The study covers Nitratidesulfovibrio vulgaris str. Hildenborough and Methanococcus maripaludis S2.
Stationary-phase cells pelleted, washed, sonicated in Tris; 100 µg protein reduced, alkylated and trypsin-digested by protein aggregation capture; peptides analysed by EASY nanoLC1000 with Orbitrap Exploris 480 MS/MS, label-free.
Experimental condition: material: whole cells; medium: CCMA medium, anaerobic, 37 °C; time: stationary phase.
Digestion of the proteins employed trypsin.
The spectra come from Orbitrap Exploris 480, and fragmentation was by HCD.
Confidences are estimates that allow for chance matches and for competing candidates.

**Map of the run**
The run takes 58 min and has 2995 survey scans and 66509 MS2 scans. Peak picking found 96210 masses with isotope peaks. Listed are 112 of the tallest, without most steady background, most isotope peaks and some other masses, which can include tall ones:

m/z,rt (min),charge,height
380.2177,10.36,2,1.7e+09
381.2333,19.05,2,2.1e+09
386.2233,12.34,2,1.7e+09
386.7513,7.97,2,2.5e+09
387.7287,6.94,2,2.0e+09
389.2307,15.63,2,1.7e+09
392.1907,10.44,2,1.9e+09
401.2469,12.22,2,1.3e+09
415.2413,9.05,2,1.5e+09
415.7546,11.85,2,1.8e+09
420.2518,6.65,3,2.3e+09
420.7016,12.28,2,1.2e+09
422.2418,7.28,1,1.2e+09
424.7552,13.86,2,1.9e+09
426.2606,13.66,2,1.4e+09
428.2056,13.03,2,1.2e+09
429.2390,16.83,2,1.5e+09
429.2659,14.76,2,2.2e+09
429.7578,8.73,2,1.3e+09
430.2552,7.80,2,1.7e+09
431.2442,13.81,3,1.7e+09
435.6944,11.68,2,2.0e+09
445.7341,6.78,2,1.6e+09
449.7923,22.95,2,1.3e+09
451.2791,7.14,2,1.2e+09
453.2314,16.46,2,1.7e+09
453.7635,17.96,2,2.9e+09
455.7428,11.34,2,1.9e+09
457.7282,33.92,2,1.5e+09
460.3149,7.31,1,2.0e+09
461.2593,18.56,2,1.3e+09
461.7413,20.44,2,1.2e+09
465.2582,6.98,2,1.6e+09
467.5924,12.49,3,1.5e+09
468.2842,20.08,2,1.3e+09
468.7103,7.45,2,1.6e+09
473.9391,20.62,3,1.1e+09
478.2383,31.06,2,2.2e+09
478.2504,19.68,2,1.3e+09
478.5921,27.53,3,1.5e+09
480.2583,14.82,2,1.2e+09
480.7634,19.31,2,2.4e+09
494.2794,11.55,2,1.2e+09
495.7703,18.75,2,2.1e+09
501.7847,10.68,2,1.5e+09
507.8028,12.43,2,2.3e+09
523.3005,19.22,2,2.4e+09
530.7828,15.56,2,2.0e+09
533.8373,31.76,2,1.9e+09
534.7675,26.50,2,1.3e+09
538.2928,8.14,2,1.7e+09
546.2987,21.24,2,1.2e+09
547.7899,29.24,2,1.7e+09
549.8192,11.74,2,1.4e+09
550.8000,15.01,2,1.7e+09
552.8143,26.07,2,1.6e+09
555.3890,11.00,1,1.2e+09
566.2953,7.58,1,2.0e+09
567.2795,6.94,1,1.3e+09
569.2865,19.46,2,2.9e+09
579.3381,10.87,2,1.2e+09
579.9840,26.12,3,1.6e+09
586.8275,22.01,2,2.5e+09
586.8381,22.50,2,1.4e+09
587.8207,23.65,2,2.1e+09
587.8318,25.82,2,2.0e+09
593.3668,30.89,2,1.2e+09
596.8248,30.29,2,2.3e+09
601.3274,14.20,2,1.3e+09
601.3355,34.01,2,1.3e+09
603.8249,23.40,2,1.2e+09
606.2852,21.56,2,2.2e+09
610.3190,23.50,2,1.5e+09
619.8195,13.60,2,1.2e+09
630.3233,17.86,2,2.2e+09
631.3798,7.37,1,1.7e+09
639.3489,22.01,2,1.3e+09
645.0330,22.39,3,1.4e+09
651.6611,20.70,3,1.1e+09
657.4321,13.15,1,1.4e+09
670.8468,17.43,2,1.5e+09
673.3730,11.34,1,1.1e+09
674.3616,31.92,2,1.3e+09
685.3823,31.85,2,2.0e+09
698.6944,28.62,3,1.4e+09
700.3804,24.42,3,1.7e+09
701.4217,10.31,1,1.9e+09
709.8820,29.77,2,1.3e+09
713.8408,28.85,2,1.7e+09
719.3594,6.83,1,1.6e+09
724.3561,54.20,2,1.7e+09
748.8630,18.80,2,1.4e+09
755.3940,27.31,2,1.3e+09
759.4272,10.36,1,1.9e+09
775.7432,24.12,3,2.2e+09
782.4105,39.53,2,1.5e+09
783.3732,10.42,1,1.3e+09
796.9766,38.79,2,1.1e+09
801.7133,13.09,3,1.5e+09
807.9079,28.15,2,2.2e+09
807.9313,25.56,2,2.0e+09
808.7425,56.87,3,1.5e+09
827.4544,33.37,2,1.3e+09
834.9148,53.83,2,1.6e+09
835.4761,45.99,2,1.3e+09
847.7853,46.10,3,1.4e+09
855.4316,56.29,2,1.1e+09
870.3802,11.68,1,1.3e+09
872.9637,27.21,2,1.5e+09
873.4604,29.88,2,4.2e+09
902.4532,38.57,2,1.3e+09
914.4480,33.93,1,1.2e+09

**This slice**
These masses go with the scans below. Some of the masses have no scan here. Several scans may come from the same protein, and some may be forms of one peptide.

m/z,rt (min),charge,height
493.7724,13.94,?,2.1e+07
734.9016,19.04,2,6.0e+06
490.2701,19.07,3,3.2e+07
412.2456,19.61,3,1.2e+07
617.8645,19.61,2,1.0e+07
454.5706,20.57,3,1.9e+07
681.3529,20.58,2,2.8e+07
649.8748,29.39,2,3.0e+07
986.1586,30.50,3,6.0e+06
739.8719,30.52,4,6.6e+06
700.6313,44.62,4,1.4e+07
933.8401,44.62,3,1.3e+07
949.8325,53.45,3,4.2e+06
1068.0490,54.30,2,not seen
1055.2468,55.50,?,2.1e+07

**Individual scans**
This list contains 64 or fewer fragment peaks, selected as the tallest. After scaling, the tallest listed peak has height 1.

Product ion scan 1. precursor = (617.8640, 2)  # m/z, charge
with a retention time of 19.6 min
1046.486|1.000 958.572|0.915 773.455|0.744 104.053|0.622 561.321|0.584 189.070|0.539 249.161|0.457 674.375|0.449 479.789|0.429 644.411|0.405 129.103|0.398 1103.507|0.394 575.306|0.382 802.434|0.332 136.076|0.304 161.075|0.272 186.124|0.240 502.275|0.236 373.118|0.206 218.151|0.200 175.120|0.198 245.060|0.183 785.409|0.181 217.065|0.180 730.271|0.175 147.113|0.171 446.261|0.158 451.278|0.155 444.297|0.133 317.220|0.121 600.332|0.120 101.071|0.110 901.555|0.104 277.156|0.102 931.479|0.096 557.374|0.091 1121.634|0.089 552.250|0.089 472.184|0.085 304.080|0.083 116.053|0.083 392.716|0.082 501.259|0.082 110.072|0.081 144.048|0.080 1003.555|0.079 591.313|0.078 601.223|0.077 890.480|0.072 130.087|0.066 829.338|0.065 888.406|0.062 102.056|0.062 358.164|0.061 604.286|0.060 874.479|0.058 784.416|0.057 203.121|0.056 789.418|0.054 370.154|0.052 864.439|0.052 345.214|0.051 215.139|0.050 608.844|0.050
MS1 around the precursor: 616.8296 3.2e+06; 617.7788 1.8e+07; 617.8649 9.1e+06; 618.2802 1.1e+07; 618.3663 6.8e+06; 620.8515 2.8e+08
Peptide: LYGKESLGIVR 99%
Source protein: thioredoxin-dependent peroxiredoxin (Dvul_2163, A0A0H3AA23, Nitratidesulfovibrio vulgaris)
Interpreted peaks: 102.056 -> imm. E, 136.076 -> imm. Y, 175.120 -> y1, 249.161 -> a2, 277.156 -> b2, 444.297 -> y4, 451.278 -> y8 2+, 479.789 -> y9 2+, 557.374 -> y5, 561.321 -> y10 2+, 591.313 -> b5, 644.411 -> y6, 773.455 -> y7, 901.555 -> y8, 958.572 -> y9, 1121.634 -> y10

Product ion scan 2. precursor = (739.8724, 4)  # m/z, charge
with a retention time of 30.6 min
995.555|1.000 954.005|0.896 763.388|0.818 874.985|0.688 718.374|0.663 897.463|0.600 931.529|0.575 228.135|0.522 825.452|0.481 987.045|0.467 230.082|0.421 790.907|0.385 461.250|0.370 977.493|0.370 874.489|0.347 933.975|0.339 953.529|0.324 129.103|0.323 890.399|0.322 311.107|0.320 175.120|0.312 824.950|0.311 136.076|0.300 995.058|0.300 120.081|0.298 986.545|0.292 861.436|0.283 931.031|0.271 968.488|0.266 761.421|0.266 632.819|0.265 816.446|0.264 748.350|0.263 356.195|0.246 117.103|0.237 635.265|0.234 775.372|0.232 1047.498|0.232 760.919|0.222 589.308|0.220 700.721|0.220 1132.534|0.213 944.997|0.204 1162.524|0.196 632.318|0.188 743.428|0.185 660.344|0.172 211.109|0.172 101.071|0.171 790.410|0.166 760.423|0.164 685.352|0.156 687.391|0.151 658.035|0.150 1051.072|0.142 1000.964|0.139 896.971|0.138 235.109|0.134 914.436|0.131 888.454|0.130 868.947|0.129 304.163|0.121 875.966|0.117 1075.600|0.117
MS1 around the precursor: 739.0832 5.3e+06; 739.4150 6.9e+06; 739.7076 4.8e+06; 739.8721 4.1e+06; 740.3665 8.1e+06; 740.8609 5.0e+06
Peptide: MQMRPIDLTDRPAPPFSLDDAQGTQR 90%
Source protein: thioredoxin-dependent peroxiredoxin (Dvul_2163, A0A0H3AA23, Nitratidesulfovibrio vulgaris)
Interpreted peaks: 101.071 -> imm. Q, 120.081 -> imm. F, 175.120 -> y1, 461.250 -> y4, 589.308 -> y5, 660.344 -> y6, 763.388 -> b13 2+, 775.372 -> y7, 890.399 -> y8, 933.975 -> b16 2+, 977.493 -> b17 2+
Likely co-fragmented peptide: IGFDGELIDTDER (2+), giving 304.163 -> y2, 635.265 -> y5, 748.350 -> y6, 861.436 -> y7, 1047.498 -> y9, 1162.524 -> y10

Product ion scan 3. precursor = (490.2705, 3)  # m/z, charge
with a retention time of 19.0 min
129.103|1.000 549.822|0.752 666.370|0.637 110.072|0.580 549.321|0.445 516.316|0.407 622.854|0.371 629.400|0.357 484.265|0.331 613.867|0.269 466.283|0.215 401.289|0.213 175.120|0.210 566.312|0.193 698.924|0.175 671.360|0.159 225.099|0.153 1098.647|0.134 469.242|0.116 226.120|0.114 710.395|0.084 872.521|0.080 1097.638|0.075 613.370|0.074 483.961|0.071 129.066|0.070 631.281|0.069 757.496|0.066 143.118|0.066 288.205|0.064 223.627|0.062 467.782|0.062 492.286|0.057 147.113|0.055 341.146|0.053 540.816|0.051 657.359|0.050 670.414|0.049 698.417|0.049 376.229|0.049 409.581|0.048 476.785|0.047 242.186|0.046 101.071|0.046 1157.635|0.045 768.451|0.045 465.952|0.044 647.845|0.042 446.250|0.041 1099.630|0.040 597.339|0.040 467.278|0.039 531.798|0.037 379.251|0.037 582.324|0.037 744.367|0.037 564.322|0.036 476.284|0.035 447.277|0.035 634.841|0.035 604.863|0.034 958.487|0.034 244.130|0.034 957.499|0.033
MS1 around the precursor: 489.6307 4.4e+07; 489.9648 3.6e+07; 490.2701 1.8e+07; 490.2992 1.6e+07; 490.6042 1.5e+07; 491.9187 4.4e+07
Peptide: HSLGVTLLSDRDR 90%
Source protein: thioredoxin-dependent peroxiredoxin (Dvul_2163, A0A0H3AA23, Nitratidesulfovibrio vulgaris)
Interpreted peaks: 110.072 -> imm. H, 175.120 -> y1, 223.627 -> y3 2+, 225.099 -> b2, 446.250 -> y3, 484.265 -> parent-H2O 3+, 566.312 -> y10 2+, 622.854 -> y11 2+, 631.281 -> y5-NH3, 647.845 -> b12 2+, 657.359 -> y12-H2O 2+, 666.370 -> y12 2+, 744.367 -> y6-NH3
Likely co-fragmented peptide: AGLKPQDKLDIIR (3+), giving 129.066 -> b2, 288.205 -> y2, 401.289 -> y3, 516.316 -> y4, 629.400 -> y5, 757.496 -> y6, 872.521 -> y7, 1097.638 -> y9

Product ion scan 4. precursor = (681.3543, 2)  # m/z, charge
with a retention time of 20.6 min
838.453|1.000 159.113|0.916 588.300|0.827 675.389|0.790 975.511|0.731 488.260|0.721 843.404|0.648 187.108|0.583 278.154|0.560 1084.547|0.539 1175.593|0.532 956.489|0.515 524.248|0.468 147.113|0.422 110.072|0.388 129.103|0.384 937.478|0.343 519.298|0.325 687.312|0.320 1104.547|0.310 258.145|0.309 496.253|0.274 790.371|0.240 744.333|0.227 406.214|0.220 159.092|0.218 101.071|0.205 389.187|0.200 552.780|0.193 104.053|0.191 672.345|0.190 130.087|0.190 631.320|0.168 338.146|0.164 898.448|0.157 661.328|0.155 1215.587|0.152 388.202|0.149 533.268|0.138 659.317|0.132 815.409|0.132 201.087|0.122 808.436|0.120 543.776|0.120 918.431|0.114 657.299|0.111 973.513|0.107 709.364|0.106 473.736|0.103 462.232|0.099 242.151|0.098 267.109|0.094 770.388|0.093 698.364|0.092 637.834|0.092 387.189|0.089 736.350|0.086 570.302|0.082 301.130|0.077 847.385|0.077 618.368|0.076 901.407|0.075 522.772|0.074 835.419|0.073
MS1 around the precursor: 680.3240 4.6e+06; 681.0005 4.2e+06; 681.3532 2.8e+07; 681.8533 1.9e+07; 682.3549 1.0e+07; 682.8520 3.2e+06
Peptide: SVAEHYGVLQMK 99%
Source protein: thioredoxin-dependent peroxiredoxin (Dvul_2163, A0A0H3AA23, Nitratidesulfovibrio vulgaris)
Interpreted peaks: 101.071 -> imm. Q, 104.053 -> imm. M, 110.072 -> imm. H, 129.103 -> y1-H2O, 130.087 -> y1-NH3, 147.113 -> y1, 159.113 -> a2, 187.108 -> b2, 201.087 -> int AE, 242.151 -> int LQ, 258.145 -> b3, 267.109 -> int EH, 278.154 -> y2, 301.130 -> int HY, 338.146 -> int AEH, 387.189 -> b4, 388.202 -> y3-H2O, 389.187 -> y3-NH3, 406.214 -> y3, 488.260 -> y8 2+, 496.253 -> a5, 519.298 -> y4, 524.248 -> b5, 543.776 -> y9-H2O 2+, 552.780 -> y9 2+, 588.300 -> y10 2+, 618.368 -> y5, 637.834 -> y11 2+, 659.317 -> a6, 672.345 -> parent-H2O 2+, 675.389 -> y6, 687.312 -> b6, 744.333 -> b7, 815.409 -> a8, 838.453 -> y7, 843.404 -> b8, 956.489 -> b9, 975.511 -> y8, 1084.547 -> b10, 1104.547 -> y9, 1175.593 -> y10, 1215.587 -> b11

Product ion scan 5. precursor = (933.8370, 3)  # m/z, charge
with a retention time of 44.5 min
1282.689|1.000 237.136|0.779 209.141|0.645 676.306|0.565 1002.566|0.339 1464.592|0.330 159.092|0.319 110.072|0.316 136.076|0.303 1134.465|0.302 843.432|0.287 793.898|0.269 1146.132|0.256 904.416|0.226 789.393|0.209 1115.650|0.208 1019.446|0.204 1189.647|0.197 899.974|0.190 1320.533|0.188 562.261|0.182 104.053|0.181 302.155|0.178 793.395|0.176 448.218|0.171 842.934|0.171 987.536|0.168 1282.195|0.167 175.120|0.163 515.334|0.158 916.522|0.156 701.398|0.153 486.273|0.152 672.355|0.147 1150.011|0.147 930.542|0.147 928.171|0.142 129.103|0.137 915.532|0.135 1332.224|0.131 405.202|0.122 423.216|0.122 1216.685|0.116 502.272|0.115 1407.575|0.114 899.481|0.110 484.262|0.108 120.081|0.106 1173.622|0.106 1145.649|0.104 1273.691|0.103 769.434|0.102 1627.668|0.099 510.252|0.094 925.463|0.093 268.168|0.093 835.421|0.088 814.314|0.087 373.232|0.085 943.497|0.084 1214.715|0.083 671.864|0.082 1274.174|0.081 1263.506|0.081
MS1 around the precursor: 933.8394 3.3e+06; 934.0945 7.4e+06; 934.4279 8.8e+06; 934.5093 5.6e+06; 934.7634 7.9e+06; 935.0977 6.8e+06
Peptide: HVWSPVKLEGHAEDVLSTLADLVQR 90%
Source protein: thioredoxin-dependent peroxiredoxin (Dvul_2163, A0A0H3AA23, Nitratidesulfovibrio vulgaris)
Interpreted peaks: 110.072 -> imm. H, 159.092 -> imm. W, 175.120 -> y1, 209.141 -> a2, 237.136 -> b2, 405.202 -> b3-H2O, 423.216 -> b3, 510.252 -> b4, 515.334 -> y4, 701.398 -> y6, 793.395 -> b14 2+, 793.898 -> b14 2+ M+1, 842.934 -> b15 2+, 843.432 -> b15 2+ M+1, 899.481 -> b16 2+, 915.532 -> y8, 928.171 -> parent-NH3 3+, 1002.566 -> y9, 1115.650 -> y10, 1214.715 -> y11, 1273.691 -> y23-NH3 2+, 1282.195 -> y23 2+

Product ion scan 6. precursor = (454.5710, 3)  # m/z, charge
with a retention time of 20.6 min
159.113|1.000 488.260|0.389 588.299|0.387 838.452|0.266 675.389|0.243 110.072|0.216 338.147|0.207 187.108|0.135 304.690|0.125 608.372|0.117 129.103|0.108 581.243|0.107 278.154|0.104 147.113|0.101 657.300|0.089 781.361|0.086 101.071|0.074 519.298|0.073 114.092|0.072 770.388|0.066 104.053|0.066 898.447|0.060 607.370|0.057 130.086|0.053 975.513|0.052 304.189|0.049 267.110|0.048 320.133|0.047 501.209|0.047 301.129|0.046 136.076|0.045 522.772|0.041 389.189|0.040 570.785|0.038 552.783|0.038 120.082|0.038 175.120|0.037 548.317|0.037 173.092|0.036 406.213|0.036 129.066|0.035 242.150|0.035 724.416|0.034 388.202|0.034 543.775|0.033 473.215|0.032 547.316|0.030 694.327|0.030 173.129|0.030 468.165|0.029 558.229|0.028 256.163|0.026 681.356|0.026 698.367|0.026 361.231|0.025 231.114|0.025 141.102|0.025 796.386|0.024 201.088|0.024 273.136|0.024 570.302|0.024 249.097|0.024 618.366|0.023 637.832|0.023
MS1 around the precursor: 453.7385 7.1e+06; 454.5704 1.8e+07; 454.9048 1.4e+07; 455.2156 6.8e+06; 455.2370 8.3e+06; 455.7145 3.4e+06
The same neutral mass as scan 4, at another charge and at about the same time. Shared peaks include scan 4's y5, y6, y7, y8, y8 2+, y9 2+, y10 2+ and y11 2+.
Peptide: SVAEHYGVLQMK 99%
Source protein: thioredoxin-dependent peroxiredoxin (Dvul_2163, A0A0H3AA23, Nitratidesulfovibrio vulgaris)
Interpreted peaks: 101.071 -> imm. Q, 104.053 -> imm. M, 110.072 -> imm. H, 129.103 -> y1-H2O, 130.086 -> y1-NH3, 136.076 -> imm. Y, 147.113 -> y1, 159.113 -> a2, 173.092 -> int AE-CO, 187.108 -> b2, 201.088 -> int AE, 242.150 -> int LQ, 249.097 -> int EH-H2O, 267.110 -> int EH, 273.136 -> int HY-CO, 278.154 -> y2, 301.129 -> int HY, 338.147 -> int AEH, 388.202 -> y3-H2O, 389.189 -> y3-NH3, 406.213 -> y3, 488.260 -> y8 2+, 501.209 -> int AEHY, 519.298 -> y4, 543.775 -> y9-H2O 2+, 552.783 -> y9 2+, 588.299 -> y10 2+, 618.366 -> y5, 637.832 -> y11 2+, 675.389 -> y6, 838.452 -> y7, 975.513 -> y8

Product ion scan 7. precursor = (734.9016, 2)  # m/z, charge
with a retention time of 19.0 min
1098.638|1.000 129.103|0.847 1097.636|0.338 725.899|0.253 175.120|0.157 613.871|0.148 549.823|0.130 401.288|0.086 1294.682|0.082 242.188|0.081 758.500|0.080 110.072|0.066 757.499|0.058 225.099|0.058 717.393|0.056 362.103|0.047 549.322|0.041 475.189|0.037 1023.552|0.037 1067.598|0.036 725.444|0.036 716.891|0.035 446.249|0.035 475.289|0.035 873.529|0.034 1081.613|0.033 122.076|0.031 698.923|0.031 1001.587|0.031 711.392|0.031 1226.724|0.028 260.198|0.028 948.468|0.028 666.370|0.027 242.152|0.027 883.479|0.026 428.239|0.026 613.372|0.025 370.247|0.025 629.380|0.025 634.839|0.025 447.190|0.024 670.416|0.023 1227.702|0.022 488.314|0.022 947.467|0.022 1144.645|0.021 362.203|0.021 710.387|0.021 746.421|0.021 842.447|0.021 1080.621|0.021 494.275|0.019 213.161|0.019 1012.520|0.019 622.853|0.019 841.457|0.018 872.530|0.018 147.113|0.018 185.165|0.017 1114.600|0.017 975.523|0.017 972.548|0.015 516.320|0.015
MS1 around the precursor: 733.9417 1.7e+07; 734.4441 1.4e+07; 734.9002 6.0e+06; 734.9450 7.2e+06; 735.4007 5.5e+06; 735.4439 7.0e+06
Same neutral mass as scan 3, in a different charge state and at about the same time. Recurring here: scan 3's b2, y1, y3, y11 2+ and y12 2+.
Peptide: HSLGVTLLSDRDR 90%
Source protein: thioredoxin-dependent peroxiredoxin (Dvul_2163, A0A0H3AA23, Nitratidesulfovibrio vulgaris)
Interpreted peaks: 110.072 -> imm. H, 175.120 -> y1, 225.099 -> b2, 428.239 -> y3-H2O, 446.249 -> y3, 494.275 -> b5, 622.853 -> y11 2+, 666.370 -> y12 2+, 725.899 -> parent-H2O 2+, 975.523 -> y8, 1023.552 -> b10, 1294.682 -> b12
Likely co-fragmented peptide: AGLKPQDKLDIIR (2+), giving 242.152 -> b3, 370.247 -> b4, 401.288 -> y3, 516.320 -> y4, 710.387 -> b7, 757.499 -> y6, 1097.636 -> y9

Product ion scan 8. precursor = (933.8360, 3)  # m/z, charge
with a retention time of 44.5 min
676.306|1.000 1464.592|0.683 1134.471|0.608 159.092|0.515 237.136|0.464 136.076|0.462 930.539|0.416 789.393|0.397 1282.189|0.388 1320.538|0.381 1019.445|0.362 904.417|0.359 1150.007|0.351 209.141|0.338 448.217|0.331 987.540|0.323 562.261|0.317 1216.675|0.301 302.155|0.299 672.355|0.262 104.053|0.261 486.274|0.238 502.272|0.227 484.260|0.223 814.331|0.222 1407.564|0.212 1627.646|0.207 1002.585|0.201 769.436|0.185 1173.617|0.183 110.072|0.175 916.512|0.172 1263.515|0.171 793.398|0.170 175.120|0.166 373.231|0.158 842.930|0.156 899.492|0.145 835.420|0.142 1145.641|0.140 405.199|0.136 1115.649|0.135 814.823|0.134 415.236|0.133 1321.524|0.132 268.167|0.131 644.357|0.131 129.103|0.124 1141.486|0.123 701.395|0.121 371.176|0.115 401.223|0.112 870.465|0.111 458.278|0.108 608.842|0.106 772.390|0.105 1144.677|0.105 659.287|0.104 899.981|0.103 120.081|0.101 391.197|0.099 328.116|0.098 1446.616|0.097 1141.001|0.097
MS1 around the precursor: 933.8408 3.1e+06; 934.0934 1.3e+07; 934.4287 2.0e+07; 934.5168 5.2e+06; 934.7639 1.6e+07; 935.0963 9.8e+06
The same precursor as scan 5 and at about the same time. The peaks in common include that scan's b2, b14 2+, b15 2+, y1, y6, y10 and y23 2+.
Peptide: HVWSPVKLEGHAEDVLSTLADLVQR 90%
Source protein: thioredoxin-dependent peroxiredoxin (Dvul_2163, A0A0H3AA23, Nitratidesulfovibrio vulgaris)
Interpreted peaks: 110.072 -> imm. H, 159.092 -> imm. W, 175.120 -> y1, 209.141 -> a2, 237.136 -> b2, 701.395 -> y6, 793.398 -> b14 2+, 842.930 -> b15 2+, 1115.649 -> y10, 1145.641 -> y21 2+, 1282.189 -> y23 2+

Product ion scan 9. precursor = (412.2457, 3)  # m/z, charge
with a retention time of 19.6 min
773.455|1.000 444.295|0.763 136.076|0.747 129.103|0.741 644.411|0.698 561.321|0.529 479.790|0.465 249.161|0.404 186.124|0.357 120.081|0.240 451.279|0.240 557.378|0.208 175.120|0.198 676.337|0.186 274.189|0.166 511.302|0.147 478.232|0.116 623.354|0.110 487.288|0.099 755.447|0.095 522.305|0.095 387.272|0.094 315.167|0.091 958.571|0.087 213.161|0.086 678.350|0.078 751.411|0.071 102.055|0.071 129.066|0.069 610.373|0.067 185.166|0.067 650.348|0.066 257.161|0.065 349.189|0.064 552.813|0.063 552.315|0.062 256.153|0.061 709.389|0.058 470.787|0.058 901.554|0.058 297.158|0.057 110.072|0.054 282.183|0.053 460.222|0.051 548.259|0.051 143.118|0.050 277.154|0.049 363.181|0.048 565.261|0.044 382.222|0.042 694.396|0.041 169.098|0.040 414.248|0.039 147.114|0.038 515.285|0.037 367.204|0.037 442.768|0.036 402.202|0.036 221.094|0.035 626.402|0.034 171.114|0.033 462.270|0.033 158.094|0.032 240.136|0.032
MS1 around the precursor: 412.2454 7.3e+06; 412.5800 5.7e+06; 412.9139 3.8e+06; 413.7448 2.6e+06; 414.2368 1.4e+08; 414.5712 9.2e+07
The same neutral mass as scan 1, in a different charge state and at about the same time. Shared peaks include scan 1's y5, y6, y7, y8, y8 2+, y9, y9 2+ and y10 2+.
Peptide: LYGKESLGIVR 99%
Source protein: thioredoxin-dependent peroxiredoxin (Dvul_2163, A0A0H3AA23, Nitratidesulfovibrio vulgaris)
Interpreted peaks: 102.055 -> imm. E, 136.076 -> imm. Y, 143.118 -> int LG-CO, 158.094 -> y1-NH3, 171.114 -> int LG, 175.120 -> y1, 185.166 -> int IV-CO, 186.124 -> int GK, 213.161 -> int IV, 221.094 -> int YG, 249.161 -> a2, 257.161 -> y2-NH3, 274.189 -> y2, 277.154 -> b2, 297.158 -> int GKE-H2O, 315.167 -> int GKE, 349.189 -> int YGK, 387.272 -> y3, 402.202 -> int GKES, 442.768 -> y8-NH3 2+, 444.295 -> y4, 451.279 -> y8 2+, 462.270 -> b4, 470.787 -> y9-H2O 2+, 478.232 -> int YGKE, 479.790 -> y9 2+, 552.315 -> y10-H2O 2+, 552.813 -> y10-NH3 2+, 557.378 -> y5, 561.321 -> y10 2+, 626.402 -> y6-H2O, 644.411 -> y6, 678.350 -> b6, 755.447 -> y7-H2O, 773.455 -> y7, 901.554 -> y8, 958.571 -> y9

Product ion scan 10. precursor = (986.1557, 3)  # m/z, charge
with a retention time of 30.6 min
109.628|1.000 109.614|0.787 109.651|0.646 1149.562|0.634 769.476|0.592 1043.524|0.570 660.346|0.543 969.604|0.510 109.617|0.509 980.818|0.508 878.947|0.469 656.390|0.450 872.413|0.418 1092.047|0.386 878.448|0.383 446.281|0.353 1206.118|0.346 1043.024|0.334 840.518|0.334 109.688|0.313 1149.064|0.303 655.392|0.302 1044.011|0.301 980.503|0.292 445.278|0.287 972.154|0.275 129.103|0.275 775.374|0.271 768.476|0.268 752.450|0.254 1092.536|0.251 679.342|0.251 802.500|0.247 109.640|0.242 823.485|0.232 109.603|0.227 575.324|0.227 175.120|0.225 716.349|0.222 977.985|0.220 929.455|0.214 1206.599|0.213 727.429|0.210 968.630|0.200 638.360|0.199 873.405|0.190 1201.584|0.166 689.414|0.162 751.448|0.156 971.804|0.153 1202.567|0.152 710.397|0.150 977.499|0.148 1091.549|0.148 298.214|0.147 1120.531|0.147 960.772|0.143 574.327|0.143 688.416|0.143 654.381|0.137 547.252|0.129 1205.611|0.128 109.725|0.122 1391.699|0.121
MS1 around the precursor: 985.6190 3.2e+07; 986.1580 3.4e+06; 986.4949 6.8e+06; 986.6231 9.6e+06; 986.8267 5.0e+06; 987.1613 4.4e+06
Same neutral mass as scan 2, in a different charge state and at about the same time. The peaks in common include that scan's b17 2+, y1, y6 and y7.
Peptide: MQMRPIDLTDRPAPPFSLDDAQGTQR 90%
Source protein: thioredoxin-dependent peroxiredoxin (Dvul_2163, A0A0H3AA23, Nitratidesulfovibrio vulgaris)
Interpreted peaks: 175.120 -> y1, 547.252 -> b4, 660.346 -> y6, 679.342 -> b11 2+, 716.349 -> y13 2+, 775.374 -> y7, 872.413 -> b7, 878.448 -> y16 2+, 878.947 -> y16 2+ M+1, 977.499 -> b17 2+, 1043.024 -> y19 2+, 1043.524 -> y19 2+ M+1, 1091.549 -> b19 2+, 1149.064 -> b20 2+, 1149.562 -> b20 2+ M+1, 1201.584 -> b10, 1205.611 -> y22 2+, 1206.118 -> y22 2+ M+1

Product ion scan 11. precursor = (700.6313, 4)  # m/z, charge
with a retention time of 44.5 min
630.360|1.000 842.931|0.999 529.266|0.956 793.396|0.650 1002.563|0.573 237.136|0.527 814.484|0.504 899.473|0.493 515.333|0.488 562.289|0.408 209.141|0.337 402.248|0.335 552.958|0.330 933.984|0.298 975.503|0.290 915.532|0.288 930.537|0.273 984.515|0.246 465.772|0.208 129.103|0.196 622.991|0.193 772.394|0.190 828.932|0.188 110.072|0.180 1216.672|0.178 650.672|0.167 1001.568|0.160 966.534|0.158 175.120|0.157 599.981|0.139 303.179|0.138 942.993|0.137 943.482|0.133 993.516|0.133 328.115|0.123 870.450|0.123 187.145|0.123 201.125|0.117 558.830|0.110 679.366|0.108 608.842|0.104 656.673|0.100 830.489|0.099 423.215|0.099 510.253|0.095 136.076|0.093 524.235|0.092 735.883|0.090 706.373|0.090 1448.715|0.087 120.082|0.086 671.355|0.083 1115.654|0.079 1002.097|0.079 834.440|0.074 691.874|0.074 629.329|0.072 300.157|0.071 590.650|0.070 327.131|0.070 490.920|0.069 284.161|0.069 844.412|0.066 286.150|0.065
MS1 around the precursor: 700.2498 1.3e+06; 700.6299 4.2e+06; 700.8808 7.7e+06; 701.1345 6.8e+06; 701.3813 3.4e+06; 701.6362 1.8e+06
The same neutral mass as scan 5, at another charge and at about the same time. Recurring here: scan 5's b14 2+, b15 2+, b16 2+, y1, y4, y8, y9 and y10.
Peptide: HVWSPVKLEGHAEDVLSTLADLVQR 99%
Source protein: thioredoxin-dependent peroxiredoxin (Dvul_2163, A0A0H3AA23, Nitratidesulfovibrio vulgaris)
Interpreted peaks: 110.072 -> imm. H, 175.120 -> y1, 201.125 -> int LS, 209.141 -> a2, 237.136 -> b2, 284.161 -> int SPV, 286.150 -> y2-NH3, 300.157 -> int LEG, 303.179 -> y2, 402.248 -> y3, 423.215 -> b3, 490.920 -> b13 3+, 510.253 -> b4, 515.333 -> y4, 529.266 -> b14 3+, 562.289 -> b15 3+, 599.981 -> b16 3+, 630.360 -> y5, 671.355 -> b12 2+, 706.373 -> b6, 735.883 -> b13 2+, 793.396 -> b14 2+, 814.484 -> y7, 842.931 -> b15 2+, 899.473 -> b16 2+, 915.532 -> y8, 933.984 -> b17-H2O 2+, 942.993 -> b17 2+, 984.515 -> b18-H2O 2+, 993.516 -> b18 2+, 1002.563 -> y9, 1115.654 -> y10

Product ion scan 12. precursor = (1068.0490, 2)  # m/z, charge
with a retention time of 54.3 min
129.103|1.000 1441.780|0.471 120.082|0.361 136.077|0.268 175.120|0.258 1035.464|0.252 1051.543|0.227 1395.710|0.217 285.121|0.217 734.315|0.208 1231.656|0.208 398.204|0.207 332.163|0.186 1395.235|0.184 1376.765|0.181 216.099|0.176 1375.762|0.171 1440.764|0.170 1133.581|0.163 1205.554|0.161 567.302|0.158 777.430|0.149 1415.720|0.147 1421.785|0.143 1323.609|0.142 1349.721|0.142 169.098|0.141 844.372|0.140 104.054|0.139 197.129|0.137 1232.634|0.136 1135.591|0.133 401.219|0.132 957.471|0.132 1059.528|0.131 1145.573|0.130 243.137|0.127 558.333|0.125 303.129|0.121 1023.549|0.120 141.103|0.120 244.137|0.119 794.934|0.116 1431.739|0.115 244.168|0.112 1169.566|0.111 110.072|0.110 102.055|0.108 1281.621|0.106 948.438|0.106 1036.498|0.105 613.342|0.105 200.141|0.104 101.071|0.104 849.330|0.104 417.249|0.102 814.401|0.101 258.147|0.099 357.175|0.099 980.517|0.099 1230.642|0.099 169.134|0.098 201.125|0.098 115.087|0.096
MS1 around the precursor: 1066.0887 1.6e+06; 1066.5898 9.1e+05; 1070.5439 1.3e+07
Peptide: no confident match

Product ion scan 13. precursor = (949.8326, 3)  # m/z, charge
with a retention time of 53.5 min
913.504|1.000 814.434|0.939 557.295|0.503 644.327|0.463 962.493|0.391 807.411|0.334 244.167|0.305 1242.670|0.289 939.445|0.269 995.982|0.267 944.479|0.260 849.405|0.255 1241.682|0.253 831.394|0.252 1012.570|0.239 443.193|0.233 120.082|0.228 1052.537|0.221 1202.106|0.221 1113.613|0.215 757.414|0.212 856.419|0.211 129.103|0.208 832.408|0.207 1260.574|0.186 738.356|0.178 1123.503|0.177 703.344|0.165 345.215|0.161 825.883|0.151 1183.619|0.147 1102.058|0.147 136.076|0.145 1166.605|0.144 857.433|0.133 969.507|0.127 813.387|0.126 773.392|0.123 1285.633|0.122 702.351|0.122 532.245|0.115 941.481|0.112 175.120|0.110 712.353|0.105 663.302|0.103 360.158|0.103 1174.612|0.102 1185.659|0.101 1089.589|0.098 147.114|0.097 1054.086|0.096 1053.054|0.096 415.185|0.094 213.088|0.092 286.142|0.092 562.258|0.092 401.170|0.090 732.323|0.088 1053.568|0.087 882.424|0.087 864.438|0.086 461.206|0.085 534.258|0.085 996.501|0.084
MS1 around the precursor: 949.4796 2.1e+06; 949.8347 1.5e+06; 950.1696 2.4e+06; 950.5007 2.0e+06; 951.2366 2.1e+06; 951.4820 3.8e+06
Peptide: EGVEFTSVLPDFTALGATVVGISPDTPK 99%
Source protein: thioredoxin-dependent peroxiredoxin (Dvul_2163, A0A0H3AA23, Nitratidesulfovibrio vulgaris)
Interpreted peaks: 120.082 -> imm. F, 129.103 -> y1-H2O, 147.114 -> y1, 213.088 -> int PD, 244.167 -> y2, 286.142 -> b3, 345.215 -> y3, 360.158 -> int PDF, 401.170 -> int SPDT, 415.185 -> b4, 461.206 -> int PDFT, 532.245 -> int PDFTA, 534.258 -> a5, 557.295 -> y5, 562.258 -> b5, 644.327 -> y6, 663.302 -> b6, 732.323 -> b7-H2O, 757.414 -> y7, 814.434 -> y8, 831.394 -> b8-H2O, 849.405 -> b8, 913.504 -> y9, 944.479 -> b9-H2O, 962.493 -> b9, 1012.570 -> y10, 1113.613 -> y11, 1241.682 -> y13

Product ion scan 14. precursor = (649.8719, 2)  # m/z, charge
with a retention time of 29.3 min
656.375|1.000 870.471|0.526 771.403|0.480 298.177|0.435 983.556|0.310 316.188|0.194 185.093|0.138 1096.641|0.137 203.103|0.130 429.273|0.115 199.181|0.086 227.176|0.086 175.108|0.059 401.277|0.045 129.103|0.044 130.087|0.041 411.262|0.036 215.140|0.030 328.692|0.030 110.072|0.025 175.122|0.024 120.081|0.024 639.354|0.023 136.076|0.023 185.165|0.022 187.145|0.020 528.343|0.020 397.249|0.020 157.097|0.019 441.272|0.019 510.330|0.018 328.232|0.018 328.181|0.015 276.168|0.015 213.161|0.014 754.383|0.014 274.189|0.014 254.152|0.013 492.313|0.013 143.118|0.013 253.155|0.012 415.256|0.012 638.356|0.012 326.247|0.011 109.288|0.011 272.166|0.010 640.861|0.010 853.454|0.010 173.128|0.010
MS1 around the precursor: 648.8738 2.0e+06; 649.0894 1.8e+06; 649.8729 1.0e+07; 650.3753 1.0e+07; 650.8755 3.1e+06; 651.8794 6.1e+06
Peptide: TTLLVDPEGVVR 99%
Source protein: thioredoxin-dependent peroxiredoxin (Dvul_2163, A0A0H3AA23, Nitratidesulfovibrio vulgaris)
Interpreted peaks: 129.103 -> int GV-CO, 157.097 -> int GV, 175.108 -> a2, 175.122 -> y1, 185.093 -> b2-H2O, 185.165 -> int LV-CO, 187.145 -> int TL-CO, 199.181 -> int LL-CO, 203.103 -> b2, 213.161 -> int LV, 215.140 -> int TL, 227.176 -> int LL, 274.189 -> y2, 298.177 -> b3-H2O, 316.188 -> b3, 326.247 -> int LLV, 328.692 -> y6 2+, 401.277 -> a4, 411.262 -> b4-H2O, 429.273 -> b4, 441.272 -> int LLVD, 510.330 -> b5-H2O, 528.343 -> b5, 639.354 -> y6-NH3, 640.861 -> parent-H2O 2+, 656.375 -> y6, 754.383 -> y7-NH3, 771.403 -> y7, 870.471 -> y8, 983.556 -> y9, 1096.641 -> y10

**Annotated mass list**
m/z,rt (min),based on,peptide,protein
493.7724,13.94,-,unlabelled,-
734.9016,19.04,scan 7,HSLGVTLLSDRDR,thioredoxin-dependent peroxiredoxin (A0A0H3AA23)
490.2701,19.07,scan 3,HSLGVTLLSDRDR,thioredoxin-dependent peroxiredoxin (A0A0H3AA23)
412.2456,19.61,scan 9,LYGKESLGIVR,thioredoxin-dependent peroxiredoxin (A0A0H3AA23)
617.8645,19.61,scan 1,LYGKESLGIVR,thioredoxin-dependent peroxiredoxin (A0A0H3AA23)
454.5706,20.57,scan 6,SVAEHYGVLQMK,thioredoxin-dependent peroxiredoxin (A0A0H3AA23)
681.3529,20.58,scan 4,SVAEHYGVLQMK,thioredoxin-dependent peroxiredoxin (A0A0H3AA23)
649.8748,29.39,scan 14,TTLLVDPEGVVR,thioredoxin-dependent peroxiredoxin (A0A0H3AA23)
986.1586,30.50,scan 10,MQMRPIDLTDRPAPPFSLDDAQGTQR,thioredoxin-dependent peroxiredoxin (A0A0H3AA23)
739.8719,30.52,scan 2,MQMRPIDLTDRPAPPFSLDDAQGTQR,thioredoxin-dependent peroxiredoxin (A0A0H3AA23)
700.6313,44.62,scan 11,HVWSPVKLEGHAEDVLSTLADLVQR,thioredoxin-dependent peroxiredoxin (A0A0H3AA23)
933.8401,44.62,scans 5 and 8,HVWSPVKLEGHAEDVLSTLADLVQR,thioredoxin-dependent peroxiredoxin (A0A0H3AA23)
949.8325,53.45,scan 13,EGVEFTSVLPDFTALGATVVGISPDTPK,thioredoxin-dependent peroxiredoxin (A0A0H3AA23)
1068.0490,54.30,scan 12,unlabelled,-
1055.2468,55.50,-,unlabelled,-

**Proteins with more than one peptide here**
- Scans 1, 2, 3, 4, 5, 6, 7, 8, 9, 10, 11, 13 and 14: 7 peptides of thioredoxin-dependent peroxiredoxin (Dvul_2163, A0A0H3AA23, Nitratidesulfovibrio vulgaris). These scans cover residues 1-26, 52-79, 88-112 and 114-161 of its 161 residues.